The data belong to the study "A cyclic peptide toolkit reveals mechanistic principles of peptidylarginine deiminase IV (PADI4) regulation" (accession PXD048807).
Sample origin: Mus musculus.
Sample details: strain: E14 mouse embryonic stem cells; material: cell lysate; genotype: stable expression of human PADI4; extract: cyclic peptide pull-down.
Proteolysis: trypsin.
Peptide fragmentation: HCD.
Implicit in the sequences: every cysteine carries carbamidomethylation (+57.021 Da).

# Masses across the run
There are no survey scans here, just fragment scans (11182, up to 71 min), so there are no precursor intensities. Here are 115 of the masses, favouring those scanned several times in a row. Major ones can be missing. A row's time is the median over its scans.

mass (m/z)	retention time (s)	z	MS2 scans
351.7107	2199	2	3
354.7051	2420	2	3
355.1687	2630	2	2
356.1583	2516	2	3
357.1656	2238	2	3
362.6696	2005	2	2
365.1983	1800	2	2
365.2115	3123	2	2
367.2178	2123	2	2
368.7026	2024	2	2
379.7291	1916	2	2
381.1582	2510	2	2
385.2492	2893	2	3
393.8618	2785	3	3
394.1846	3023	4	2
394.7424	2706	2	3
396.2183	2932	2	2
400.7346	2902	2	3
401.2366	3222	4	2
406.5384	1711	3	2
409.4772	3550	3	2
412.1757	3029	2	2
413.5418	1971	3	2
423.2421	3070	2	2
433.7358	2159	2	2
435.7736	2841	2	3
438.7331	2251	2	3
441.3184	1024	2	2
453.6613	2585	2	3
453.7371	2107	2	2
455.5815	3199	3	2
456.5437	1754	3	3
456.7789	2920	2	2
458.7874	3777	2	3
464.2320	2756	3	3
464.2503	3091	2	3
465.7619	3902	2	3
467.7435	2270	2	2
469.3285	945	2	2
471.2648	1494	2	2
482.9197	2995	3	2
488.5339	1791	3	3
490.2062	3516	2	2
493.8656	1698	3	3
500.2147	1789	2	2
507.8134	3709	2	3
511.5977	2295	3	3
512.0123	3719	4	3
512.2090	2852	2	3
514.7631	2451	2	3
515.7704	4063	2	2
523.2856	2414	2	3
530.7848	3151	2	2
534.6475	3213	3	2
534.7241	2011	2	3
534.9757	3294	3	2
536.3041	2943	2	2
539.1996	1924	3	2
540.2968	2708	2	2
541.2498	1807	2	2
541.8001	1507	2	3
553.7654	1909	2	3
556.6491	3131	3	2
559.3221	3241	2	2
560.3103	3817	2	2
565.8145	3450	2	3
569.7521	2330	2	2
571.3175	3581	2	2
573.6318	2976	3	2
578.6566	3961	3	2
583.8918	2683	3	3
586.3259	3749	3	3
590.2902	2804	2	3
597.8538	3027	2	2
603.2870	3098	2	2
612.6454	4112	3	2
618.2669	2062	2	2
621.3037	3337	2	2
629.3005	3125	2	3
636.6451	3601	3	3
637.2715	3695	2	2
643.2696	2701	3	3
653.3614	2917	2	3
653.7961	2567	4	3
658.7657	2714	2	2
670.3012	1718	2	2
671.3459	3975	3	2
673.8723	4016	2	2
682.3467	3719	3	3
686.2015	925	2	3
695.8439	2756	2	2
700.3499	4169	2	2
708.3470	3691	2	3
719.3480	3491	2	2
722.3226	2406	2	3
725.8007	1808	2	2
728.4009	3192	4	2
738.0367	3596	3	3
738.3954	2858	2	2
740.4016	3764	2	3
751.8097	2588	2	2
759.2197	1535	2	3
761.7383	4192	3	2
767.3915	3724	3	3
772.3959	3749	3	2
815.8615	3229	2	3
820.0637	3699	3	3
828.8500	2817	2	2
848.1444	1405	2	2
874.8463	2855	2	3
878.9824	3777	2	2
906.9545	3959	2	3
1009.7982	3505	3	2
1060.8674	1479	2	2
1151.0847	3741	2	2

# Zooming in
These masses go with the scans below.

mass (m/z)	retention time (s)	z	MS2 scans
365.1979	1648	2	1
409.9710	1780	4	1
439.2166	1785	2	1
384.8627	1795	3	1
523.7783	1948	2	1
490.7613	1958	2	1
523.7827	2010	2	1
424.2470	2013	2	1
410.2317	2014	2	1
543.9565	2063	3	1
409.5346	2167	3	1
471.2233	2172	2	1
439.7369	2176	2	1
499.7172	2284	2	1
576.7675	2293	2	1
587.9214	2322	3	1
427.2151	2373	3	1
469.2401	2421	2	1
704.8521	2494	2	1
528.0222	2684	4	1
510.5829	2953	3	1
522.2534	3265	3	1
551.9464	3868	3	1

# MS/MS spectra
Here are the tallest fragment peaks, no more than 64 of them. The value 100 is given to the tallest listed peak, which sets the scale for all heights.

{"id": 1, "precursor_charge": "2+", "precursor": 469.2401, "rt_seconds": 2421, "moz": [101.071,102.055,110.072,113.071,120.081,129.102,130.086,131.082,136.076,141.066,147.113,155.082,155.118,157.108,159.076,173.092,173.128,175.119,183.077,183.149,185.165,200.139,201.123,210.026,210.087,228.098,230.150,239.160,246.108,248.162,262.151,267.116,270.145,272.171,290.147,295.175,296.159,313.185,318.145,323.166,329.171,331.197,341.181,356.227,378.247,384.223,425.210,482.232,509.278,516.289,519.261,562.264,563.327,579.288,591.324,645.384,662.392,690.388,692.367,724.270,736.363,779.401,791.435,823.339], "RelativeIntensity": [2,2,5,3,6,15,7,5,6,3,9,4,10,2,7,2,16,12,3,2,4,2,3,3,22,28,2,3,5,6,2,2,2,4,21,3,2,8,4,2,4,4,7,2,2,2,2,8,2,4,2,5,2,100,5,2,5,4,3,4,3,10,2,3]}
ID: ASSIPGYSR, probability 99%
Fragment assignments:
579.288: y5
228.098: b3-H2O
290.147: y5++
173.128: internal SI-CO
175.119: y1
779.401: y7
482.232: y4
341.181: b4-H2O
159.076: b2
136.076: imm Y
562.264: y5-NH3
131.082: a2
246.108: b3
155.082: internal PG
318.145: internal PGY
201.123: internal SI
692.367: y6
141.066: b2-H2O
425.210: y3
157.108: y1-H2O
262.151: y2

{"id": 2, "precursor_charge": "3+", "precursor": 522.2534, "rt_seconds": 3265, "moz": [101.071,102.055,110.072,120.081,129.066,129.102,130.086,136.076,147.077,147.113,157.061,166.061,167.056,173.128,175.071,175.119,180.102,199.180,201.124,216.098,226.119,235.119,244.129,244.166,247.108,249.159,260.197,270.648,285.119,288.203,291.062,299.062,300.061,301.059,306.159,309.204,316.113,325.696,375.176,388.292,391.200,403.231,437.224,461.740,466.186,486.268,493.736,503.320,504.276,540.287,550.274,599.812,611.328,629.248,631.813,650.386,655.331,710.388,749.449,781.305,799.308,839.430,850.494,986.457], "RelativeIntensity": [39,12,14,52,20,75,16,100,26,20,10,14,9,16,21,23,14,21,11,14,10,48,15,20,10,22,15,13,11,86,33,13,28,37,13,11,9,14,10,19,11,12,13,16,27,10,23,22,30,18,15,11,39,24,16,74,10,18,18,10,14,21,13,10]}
ID: SSQYLM(+15.99)EVAHDLR, probability 99%
Fragment assignments:
136.076: imm Y
288.203: y2
611.328: y5
101.071: imm Q
466.186: b4
147.077: a2
493.736: y8++
175.119: y1
175.071: b2
839.430: y7
710.388: y6
540.287: y4
461.740: y8-CH4SO++
631.813: y10++
550.274: y9++
110.072: imm H
270.648: y4++
102.055: imm E
403.231: y3
599.812: y10-CH4SO++
285.119: b3-H2O
157.061: b2-H2O
986.457: y8

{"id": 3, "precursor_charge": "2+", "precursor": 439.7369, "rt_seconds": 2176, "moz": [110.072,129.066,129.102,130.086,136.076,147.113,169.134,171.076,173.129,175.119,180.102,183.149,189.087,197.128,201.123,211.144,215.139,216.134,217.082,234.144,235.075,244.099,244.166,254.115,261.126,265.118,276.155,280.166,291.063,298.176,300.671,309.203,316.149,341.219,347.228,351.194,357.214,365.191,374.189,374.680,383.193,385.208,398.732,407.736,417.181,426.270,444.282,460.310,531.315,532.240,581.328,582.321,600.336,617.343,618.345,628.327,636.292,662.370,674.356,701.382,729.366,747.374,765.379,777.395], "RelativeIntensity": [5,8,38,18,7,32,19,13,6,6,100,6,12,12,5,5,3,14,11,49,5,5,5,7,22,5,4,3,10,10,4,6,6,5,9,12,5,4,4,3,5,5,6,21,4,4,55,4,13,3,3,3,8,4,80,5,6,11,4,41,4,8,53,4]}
ID: IM(+15.99)SSPLSK, probability 99%
Fragment assignments:
618.345: y6
444.282: y4
765.379: y7
234.144: y2
701.382: y7-CH4SO
129.102: y1-H2O
147.113: y1
261.126: b2
407.736: parent-CH4SO++
130.086: y1-NH3
216.134: y2-H2O
531.315: y5
351.194: y7-CH4SO++
197.128: b2-CH4SO
298.176: internal SPL
347.228: y3
747.374: y7-H2O
600.336: y6-H2O
183.149: internal PL-CO
173.129: internal LS-CO
235.075: internal M(+15.99)S
383.193: y7++
201.123: internal LS
385.208: internal SSPL
211.144: internal PL
426.270: y4-H2O
374.189: y7-H2O++
300.671: y6-H2O++
417.181: b4-H2O
581.328: b6-CH4SO
532.240: b5
280.166: internal SPL-H2O
374.680: y7-NH3++

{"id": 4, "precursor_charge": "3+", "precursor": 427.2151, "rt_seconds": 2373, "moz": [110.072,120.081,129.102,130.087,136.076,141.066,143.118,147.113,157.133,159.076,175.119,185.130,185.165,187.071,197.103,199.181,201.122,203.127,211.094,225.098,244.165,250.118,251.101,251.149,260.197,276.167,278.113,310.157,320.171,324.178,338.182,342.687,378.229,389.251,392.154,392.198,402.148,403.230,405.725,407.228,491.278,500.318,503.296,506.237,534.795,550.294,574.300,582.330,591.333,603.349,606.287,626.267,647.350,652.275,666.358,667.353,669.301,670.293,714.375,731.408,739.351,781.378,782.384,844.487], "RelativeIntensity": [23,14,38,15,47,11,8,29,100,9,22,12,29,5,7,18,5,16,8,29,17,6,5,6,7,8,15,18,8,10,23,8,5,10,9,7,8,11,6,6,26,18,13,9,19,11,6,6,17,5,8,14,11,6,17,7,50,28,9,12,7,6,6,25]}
ID: none found

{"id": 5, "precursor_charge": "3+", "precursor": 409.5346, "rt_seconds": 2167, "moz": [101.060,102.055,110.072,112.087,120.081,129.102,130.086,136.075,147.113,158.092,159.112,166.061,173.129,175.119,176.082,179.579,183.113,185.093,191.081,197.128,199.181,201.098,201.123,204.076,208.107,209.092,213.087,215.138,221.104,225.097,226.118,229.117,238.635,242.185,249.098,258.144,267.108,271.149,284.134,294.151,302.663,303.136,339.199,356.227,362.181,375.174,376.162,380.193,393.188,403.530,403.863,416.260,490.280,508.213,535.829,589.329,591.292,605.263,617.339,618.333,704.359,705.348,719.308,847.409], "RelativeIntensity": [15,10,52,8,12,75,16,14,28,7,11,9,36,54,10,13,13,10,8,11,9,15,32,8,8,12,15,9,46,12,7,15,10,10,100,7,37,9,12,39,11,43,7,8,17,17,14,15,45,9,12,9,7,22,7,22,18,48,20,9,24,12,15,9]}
ID: EHIKNPDW(+31.99)R, probability 90%
Fragment assignments:
249.098: b2-H2O
175.119: y1
110.072: imm H
605.263: y4
393.188: y2
303.136: y4++
267.108: b2
508.213: y3
362.181: b3-H2O
375.174: y2-H2O
719.308: y5
380.193: b3
213.087: internal PD
376.162: y2-NH3
403.863: parent-NH3+++
302.663: b5-H2O++
185.093: internal PD-CO
102.055: a1
242.185: internal IK
403.530: parent-H2O+++
847.409: y6
112.087: imm R-NH3
356.227: internal IKN
158.092: y1-NH3
490.280: b4-H2O

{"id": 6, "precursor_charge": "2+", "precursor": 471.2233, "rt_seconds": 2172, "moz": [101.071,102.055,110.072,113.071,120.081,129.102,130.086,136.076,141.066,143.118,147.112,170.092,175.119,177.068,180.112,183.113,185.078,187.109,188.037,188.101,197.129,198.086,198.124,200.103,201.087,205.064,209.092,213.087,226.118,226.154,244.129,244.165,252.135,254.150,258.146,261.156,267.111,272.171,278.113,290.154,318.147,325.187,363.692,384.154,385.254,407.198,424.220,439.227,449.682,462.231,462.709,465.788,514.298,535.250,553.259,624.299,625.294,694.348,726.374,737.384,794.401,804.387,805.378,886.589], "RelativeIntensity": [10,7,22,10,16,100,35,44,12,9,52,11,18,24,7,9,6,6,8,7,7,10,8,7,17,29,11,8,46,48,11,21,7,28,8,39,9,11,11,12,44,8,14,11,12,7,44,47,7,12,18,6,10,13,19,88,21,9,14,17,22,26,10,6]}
ID: M(+15.99)GIAEYNK, probability 99%
Fragment assignments:
129.102: y1-H2O
624.299: y5
147.112: y1
439.227: parent-CH4SO++
136.076: imm Y
318.147: b3
424.220: y3
261.156: y2
130.086: y1-NH3
205.064: b2
254.150: b3-CH4SO
177.068: a2
794.401: y7
553.259: y4
462.709: parent-NH3++
737.384: y6
201.087: internal AE
535.250: y4-H2O
290.154: a3
141.066: b2-CH4SO
244.129: y2-NH3
278.113: internal YN
325.187: b4-CH4SO
407.198: y3-NH3
102.055: imm E

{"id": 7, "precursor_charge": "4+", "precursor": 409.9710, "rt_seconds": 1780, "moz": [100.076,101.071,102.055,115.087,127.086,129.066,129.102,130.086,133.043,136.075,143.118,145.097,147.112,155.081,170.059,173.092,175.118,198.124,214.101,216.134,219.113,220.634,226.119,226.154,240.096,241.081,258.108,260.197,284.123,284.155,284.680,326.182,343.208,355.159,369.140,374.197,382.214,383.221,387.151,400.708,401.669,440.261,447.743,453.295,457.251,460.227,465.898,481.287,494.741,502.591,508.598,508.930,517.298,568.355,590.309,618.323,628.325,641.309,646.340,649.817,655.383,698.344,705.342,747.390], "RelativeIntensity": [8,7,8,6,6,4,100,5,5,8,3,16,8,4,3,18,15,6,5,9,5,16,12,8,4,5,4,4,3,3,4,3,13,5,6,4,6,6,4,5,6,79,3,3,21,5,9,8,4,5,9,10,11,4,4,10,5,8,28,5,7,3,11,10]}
ID: LKPQEEEQSKPPAR, probability 99%
Fragment assignments:
440.261: y4
220.634: y4++
175.118: y1
343.208: y3
508.930: y13+++ isotope
508.598: y13+++
465.898: y12+++
102.055: imm E
641.309: y11-NH3++
655.383: y6
101.071: imm Q
383.221: y7-H2O++
369.140: internal QEE-H2O
355.159: internal PQE
649.817: y11++
387.151: internal QEE
284.680: y5++
568.355: y5
590.309: b10-H2O++
698.344: y12++
326.182: y3-NH3
447.743: y8-H2O++

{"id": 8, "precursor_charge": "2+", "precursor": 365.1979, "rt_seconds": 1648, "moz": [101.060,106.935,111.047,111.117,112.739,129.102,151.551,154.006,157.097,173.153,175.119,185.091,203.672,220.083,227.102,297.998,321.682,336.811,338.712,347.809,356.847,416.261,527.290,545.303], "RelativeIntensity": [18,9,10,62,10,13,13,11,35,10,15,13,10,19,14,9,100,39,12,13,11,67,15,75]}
ID: unknown

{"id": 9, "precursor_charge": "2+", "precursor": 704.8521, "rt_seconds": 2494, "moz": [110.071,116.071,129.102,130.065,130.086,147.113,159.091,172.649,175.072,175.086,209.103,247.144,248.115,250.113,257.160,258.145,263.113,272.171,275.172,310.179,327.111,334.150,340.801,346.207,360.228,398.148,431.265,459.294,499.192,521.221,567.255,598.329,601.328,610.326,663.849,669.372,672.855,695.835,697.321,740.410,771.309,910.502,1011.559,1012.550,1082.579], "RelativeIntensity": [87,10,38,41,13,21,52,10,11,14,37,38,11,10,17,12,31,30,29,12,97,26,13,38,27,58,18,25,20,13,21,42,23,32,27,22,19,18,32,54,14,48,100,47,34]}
ID: (+42.01)-M(+15.99)HATGLAAPAGTPR, probability 99%
Fragment assignments:
1011.559: y11
327.111: b2
110.071: imm H
398.148: b3
740.410: y8
910.502: y10
598.329: y6
209.103: internal HA
1082.579: y12
610.326: y13++
263.113: b2-CH4SO
272.171: y2
334.150: b3-CH4SO
601.328: y13-H2O++
669.372: y7
499.192: b4
672.855: parent-CH4SO++
695.835: parent-H2O++

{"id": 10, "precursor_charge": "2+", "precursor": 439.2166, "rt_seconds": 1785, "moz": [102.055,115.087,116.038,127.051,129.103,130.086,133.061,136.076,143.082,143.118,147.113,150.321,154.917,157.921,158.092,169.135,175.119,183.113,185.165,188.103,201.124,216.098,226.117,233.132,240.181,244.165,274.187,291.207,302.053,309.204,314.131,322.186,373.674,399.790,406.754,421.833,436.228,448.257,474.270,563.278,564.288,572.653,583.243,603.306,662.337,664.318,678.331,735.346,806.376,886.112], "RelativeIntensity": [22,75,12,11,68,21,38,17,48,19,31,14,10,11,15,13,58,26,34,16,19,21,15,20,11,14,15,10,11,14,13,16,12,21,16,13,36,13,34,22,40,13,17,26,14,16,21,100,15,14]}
ID: AAGNQNFR, probability 99%
Fragment assignments:
735.346: y6
115.087: a2
175.119: y1
143.082: b2
564.288: y4
436.228: y3
678.331: y5
322.186: y2
158.092: y1-NH3

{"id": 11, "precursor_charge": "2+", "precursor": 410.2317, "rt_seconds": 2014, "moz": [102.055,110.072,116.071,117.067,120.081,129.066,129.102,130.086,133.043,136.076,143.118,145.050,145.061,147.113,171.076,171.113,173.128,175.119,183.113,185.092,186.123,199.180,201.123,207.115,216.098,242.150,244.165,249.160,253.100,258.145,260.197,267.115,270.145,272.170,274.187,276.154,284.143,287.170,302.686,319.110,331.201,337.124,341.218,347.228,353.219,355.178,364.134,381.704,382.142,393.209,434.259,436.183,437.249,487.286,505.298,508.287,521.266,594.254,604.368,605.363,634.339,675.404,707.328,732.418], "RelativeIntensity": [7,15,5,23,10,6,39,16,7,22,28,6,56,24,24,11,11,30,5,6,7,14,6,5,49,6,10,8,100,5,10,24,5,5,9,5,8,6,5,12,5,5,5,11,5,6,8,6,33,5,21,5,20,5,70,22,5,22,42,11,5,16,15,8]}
ID: SGAVASSLK, probability 99%
Fragment assignments:
505.298: y5
145.061: b2
216.098: b3
604.368: y6
129.102: y1-H2O
147.113: y1
117.067: a2
434.259: y4
675.404: y7
130.086: y1-NH3
347.228: y3
260.197: y2
732.418: y8
242.150: internal AVA
302.686: y6++
258.145: internal VAS
487.286: y5-H2O

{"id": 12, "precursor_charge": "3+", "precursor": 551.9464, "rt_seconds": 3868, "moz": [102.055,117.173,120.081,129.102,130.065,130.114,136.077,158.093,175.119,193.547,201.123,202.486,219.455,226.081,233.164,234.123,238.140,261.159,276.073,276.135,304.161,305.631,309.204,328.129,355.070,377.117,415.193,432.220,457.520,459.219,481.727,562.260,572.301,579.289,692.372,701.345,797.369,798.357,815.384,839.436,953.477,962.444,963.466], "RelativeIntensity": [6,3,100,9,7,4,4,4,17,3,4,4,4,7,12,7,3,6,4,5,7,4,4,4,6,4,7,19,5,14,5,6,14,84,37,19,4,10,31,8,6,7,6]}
ID: KGADSLENFLFQER, probability 99%
Fragment assignments:
120.081: b3-H2O++
579.289: y4
692.372: y5
815.384: b8
432.220: y3
701.345: b7
175.119: y1
459.219: b5
572.301: b6
233.164: internal FL-CO
798.357: b8-NH3
839.436: y6
304.161: y2
962.444: b9
415.193: y3-NH3
102.055: imm E
261.159: internal FL
953.477: y7
562.260: y4-NH3
481.727: b9++
276.135: internal FQ
158.093: y1-NH3
797.369: b8-H2O
201.123: internal SL

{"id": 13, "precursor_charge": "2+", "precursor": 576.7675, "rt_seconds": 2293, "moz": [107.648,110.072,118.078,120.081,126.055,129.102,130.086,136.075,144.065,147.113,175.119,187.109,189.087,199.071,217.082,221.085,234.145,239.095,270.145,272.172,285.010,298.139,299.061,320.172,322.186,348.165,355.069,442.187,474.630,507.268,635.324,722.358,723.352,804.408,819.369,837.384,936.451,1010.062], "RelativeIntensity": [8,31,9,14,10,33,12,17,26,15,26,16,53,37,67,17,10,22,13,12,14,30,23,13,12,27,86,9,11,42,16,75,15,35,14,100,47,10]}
ID: DTVDSQGQFR, probability 99%
Fragment assignments:
837.384: y7
722.358: y6
217.082: b2
189.087: a2
936.451: y8
507.268: y4
199.071: b2-H2O
298.139: b3-H2O
175.119: y1
635.324: y5
120.081: imm F
819.369: y7-H2O
322.186: y2

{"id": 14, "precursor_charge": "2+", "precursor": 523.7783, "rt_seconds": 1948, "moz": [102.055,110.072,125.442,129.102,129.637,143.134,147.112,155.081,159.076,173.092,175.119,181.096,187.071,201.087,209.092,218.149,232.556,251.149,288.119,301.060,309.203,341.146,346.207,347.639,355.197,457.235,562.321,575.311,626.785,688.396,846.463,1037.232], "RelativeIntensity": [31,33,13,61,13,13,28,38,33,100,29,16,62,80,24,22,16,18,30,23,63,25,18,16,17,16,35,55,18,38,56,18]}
ID: AESALTQQAK, probability 99%
Fragment assignments:
173.092: a2
201.087: b2
129.102: y1-H2O
846.463: y8
575.311: y5
688.396: y6
159.076: internal SA
102.055: imm E
288.119: b3
147.112: y1
341.146: b4-H2O
218.149: y2
346.207: y3
457.235: y4-NH3

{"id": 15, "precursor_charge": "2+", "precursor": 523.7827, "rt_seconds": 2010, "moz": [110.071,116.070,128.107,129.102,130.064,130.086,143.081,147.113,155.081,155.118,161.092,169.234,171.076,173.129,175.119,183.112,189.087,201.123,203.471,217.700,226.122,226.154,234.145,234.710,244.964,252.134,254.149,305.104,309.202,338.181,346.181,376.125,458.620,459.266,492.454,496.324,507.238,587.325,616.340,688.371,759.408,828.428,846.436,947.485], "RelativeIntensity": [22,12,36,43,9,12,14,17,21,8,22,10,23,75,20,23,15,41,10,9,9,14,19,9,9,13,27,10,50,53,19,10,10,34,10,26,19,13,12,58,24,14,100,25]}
ID: VTSATQLNGR, probability 99%
Fragment assignments:
846.436: y8
173.129: a2
688.371: y6
201.123: b2
459.266: y4
947.485: y9
759.408: y7
171.076: internal TS-H2O
183.112: b2-H2O
161.092: internal TS-CO
175.119: y1
346.181: y3
189.087: internal TS
828.428: y8-H2O
587.325: y5

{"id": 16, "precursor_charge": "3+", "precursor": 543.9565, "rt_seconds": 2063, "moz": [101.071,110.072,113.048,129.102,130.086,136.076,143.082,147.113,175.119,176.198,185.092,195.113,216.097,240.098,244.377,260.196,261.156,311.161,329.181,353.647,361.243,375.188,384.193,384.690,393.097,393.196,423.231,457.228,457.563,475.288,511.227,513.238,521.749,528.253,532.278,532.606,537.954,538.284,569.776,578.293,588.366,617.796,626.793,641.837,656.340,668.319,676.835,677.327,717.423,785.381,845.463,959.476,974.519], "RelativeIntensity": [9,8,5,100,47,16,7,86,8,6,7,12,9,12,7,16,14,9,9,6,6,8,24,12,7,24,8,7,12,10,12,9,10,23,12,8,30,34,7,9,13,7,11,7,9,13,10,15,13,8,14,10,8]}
ID: QRNEKEQELNTLK, probability 99%
Fragment assignments:
129.102: y1-H2O
147.113: y1
130.086: y1-NH3
538.284: parent-NH3+++
537.954: parent-H2O+++
384.193: b6-H2O++
393.196: b6++
528.253: b4
260.196: y2
677.327: b11-NH3++
845.463: y7
717.423: y6
588.366: y5
384.690: b6-NH3++
511.227: b4-NH3
626.793: b10-NH3++
676.835: b11-H2O++
521.749: b8++
475.288: y4
101.071: a1
329.181: internal LNT
216.097: internal NT
578.293: b9++
513.238: b8-NH3++
656.340: b5
974.519: y8
785.381: b6
457.228: b7++
569.776: b9-NH3++
361.243: y3

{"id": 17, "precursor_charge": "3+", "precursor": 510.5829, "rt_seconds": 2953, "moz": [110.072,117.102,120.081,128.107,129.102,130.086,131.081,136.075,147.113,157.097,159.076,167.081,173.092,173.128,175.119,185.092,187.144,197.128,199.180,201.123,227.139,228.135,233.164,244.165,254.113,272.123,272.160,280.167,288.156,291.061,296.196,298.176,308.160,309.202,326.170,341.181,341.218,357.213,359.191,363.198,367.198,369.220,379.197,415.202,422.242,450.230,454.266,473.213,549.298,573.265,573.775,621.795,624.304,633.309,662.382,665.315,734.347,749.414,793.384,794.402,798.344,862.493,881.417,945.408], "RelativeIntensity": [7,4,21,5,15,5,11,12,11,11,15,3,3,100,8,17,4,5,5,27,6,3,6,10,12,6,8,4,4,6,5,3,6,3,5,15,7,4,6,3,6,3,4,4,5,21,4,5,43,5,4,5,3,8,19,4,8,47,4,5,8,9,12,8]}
ID: SISPSIFGGM(+15.99)DM(+15.99)KK, probability 99%
Fragment assignments:
173.128: a2
201.123: b2
120.081: imm F
129.102: y1-H2O
881.417: y8-CH4SO
254.113: internal SPS-H2O
147.113: y1
734.347: y7-CH4SO
798.344: y7
945.408: y8
633.309: y12-CH4SO++
367.198: b4-H2O
272.123: internal SPS
573.265: y10++
473.213: y8++
130.086: y1-NH3
621.795: y11++
422.242: y3
665.315: y12++
280.167: internal ISP-H2O
288.156: b3
298.176: internal ISP

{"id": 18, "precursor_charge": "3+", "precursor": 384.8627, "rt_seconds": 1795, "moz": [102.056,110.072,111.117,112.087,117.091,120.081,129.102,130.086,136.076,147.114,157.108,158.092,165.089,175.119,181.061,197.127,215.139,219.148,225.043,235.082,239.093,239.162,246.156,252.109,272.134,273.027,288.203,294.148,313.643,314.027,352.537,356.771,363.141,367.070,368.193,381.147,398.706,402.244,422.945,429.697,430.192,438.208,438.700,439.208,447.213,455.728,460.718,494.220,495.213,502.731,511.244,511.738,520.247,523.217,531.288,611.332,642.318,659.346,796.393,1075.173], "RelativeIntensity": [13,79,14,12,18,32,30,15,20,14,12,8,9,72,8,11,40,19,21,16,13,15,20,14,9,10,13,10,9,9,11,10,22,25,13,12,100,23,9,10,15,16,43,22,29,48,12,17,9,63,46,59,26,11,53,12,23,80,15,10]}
ID: LENHQENLR, probability 99%
Fragment assignments:
398.706: y6++
659.346: y5
110.072: imm H
175.119: y1
511.738: y8-NH3++
531.288: y4
455.728: y7++
511.244: y8-H2O++
215.139: a2
447.213: y7-NH3++
520.247: y8++
402.244: y3
642.318: y5-NH3
252.109: internal NH
288.203: y2
102.056: imm E
112.087: imm R-NH3
157.108: y1-H2O
158.092: y1-NH3

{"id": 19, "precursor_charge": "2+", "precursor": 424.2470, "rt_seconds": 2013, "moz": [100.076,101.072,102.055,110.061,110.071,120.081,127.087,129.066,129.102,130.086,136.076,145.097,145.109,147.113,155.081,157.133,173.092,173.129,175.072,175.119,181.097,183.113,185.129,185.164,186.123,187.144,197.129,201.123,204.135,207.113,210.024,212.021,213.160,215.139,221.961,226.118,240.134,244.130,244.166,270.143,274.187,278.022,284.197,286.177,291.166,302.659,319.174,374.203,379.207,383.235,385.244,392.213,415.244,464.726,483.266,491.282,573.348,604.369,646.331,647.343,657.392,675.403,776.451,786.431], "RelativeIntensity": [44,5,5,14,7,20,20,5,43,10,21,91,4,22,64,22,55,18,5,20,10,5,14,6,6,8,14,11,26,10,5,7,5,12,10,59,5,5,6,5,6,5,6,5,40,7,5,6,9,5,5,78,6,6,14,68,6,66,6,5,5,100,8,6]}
ID: ATALVTSGK, probability 99%
Fragment assignments:
675.403: y7
145.097: a2
392.213: y4
491.282: y5
604.369: y6
155.081: b2-H2O
226.118: b3-H2O
173.092: b2
129.102: y1-H2O
291.166: y3
204.135: y2
147.113: y1
157.133: internal AL-CO
173.129: internal VT-CO
185.129: internal AL
201.123: internal VT
130.086: y1-NH3
776.451: y8
186.123: y2-H2O
284.197: internal ALV
374.203: y4-H2O
415.244: parent-H2O++
185.164: internal LV-CO
385.244: internal TALV
657.392: y7-H2O
286.177: internal TAL
244.130: b3
213.160: internal LV
183.113: internal VT-H2O

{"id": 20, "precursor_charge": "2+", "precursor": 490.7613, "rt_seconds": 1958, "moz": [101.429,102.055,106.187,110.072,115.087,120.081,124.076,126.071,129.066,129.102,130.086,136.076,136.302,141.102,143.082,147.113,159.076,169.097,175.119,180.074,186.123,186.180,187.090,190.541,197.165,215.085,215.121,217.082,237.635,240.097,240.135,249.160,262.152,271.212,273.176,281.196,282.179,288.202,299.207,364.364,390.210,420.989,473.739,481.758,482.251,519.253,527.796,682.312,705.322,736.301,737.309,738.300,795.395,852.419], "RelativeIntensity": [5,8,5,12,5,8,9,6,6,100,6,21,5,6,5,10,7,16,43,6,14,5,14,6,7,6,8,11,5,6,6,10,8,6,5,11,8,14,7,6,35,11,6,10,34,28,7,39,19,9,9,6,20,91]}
ID: KGLYEGTGR, probability 99%
Fragment assignments:
852.419: y8
175.119: y1
682.312: y6
390.210: y4
482.251: parent-NH3++
519.253: y5
136.076: imm Y
795.395: y7
169.097: b2-NH3
186.123: b2
281.196: b3-H2O
481.758: parent-H2O++
282.179: b3-NH3
102.055: imm E
159.076: internal GT
299.207: b3
271.212: a3

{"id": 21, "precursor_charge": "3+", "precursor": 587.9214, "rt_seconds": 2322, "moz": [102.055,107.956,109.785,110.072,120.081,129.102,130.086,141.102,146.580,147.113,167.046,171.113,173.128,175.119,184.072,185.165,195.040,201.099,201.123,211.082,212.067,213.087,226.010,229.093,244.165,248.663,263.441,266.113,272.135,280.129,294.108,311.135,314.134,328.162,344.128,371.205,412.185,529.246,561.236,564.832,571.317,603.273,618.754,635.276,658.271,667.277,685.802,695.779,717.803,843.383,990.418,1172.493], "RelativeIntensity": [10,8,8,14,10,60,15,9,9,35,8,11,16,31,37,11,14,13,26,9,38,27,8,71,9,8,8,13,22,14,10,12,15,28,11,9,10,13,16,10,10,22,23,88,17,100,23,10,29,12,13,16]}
ID: NNVTPDMM(+15.99)EEM(+15.99)YKK, probability 90% / NNVTPDM(+15.99)MEEM(+15.99)YKK, probability 10%
These differ only in where the modification sits.
Fragment assignments under the best match:
667.277: y10++
635.276: y10-CH4SO++
229.093: b2
129.102: y1-H2O
212.067: b2-NH3
147.113: y1
717.803: y11++
328.162: b3
213.087: internal PD
201.123: internal VT
618.754: y9++
685.802: y11-CH4SO++
658.271: y10-H2O++
173.128: internal VT-CO
561.236: y8++
1172.493: y9-CH4SO
130.086: y1-NH3
314.134: internal TPD
990.418: y7
201.099: a2
311.135: b3-NH3
843.383: y6
344.128: internal PDM
102.055: imm E
412.185: b4-NH3
211.082: b2-H2O

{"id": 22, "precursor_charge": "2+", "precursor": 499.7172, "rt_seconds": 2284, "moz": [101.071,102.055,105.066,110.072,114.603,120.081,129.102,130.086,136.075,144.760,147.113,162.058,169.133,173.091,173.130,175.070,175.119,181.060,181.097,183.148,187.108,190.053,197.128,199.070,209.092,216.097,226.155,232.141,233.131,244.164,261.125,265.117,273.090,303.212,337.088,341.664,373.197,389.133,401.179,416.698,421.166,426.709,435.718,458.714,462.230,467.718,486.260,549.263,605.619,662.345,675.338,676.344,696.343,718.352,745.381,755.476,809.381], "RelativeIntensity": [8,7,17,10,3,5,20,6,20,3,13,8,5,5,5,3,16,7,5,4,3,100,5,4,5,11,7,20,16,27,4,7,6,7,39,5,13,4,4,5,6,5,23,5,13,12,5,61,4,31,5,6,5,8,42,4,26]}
ID: (+42.01)-M(+15.99)M(+15.99)LSTEGR, probability 99%
Fragment assignments:
190.053: b1
549.263: y5
745.381: y7-CH4SO
337.088: b2
662.345: y6
809.381: y7
232.141: y2
175.119: y1
233.131: internal M(+15.99)L-CO
462.230: y4
467.718: parent-CH4SO++
162.058: a1
102.055: imm E
273.090: b2-CH4SO
261.125: internal M(+15.99)L

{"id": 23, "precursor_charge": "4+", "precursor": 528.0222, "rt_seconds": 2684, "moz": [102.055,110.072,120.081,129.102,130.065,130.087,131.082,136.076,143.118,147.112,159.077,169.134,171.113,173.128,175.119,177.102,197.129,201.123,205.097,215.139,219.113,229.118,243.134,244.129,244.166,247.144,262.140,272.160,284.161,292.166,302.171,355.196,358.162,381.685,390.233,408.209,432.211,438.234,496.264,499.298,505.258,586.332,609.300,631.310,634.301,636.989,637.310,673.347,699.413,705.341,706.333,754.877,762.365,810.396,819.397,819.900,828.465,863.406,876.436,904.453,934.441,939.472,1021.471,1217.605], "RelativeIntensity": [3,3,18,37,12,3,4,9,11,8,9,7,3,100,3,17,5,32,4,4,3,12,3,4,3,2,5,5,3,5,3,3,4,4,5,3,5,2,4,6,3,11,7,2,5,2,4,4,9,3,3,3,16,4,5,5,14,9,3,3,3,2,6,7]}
ID: SLTGIEYKPVSATGAEDKDK, probability 99%
Fragment assignments:
173.128: a2
129.102: y1-H2O
201.123: b2
762.365: y7
143.118: internal GI-CO
136.076: imm Y
863.406: y8
159.077: internal TG
147.112: y1
169.134: internal PV-CO
609.300: y12++
1217.605: y12
1021.471: y10
819.900: y15++ isotope
272.160: internal LTG
634.301: y5
432.211: y8++
819.397: y15++
390.233: y3
292.166: internal YK
197.129: internal PV
262.140: y2
215.139: internal LT
673.347: y13++
810.396: y15-H2O++
381.685: y7++
244.129: y2-H2O
131.082: internal TG-CO
754.877: y14++
934.441: y9
102.055: imm E
130.087: y1-NH3
505.258: y4
355.196: internal PVSA
705.341: y6
284.161: b3-H2O
904.453: y17++
171.113: internal GI
243.134: internal IE
302.171: b3
636.989: y18+++
438.234: b8-NH3++

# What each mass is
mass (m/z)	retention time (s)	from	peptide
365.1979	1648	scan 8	unassigned
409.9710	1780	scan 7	LKPQEEEQSKPPAR
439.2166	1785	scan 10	AAGNQNFR
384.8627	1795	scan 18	LENHQENLR
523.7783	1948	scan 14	AESALTQQAK
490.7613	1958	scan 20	KGLYEGTGR
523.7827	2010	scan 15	VTSATQLNGR
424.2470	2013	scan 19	ATALVTSGK
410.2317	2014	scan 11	SGAVASSLK
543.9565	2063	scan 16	QRNEKEQELNTLK
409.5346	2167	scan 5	EHIKNPDW(+31.99)R
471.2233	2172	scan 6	M(+15.99)GIAEYNK
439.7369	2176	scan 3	IM(+15.99)SSPLSK
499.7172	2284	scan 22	(+42.01)-M(+15.99)M(+15.99)LSTEGR
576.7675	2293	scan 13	DTVDSQGQFR
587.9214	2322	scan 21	NNVTPDMM(+15.99)EEM(+15.99)YKK (site uncertain)
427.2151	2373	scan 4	unassigned
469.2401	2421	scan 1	ASSIPGYSR
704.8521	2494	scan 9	(+42.01)-M(+15.99)HATGLAAPAGTPR
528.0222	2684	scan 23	SLTGIEYKPVSATGAEDKDK
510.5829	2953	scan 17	SISPSIFGGM(+15.99)DM(+15.99)KK
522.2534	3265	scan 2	SSQYLM(+15.99)EVAHDLR
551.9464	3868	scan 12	KGADSLENFLFQER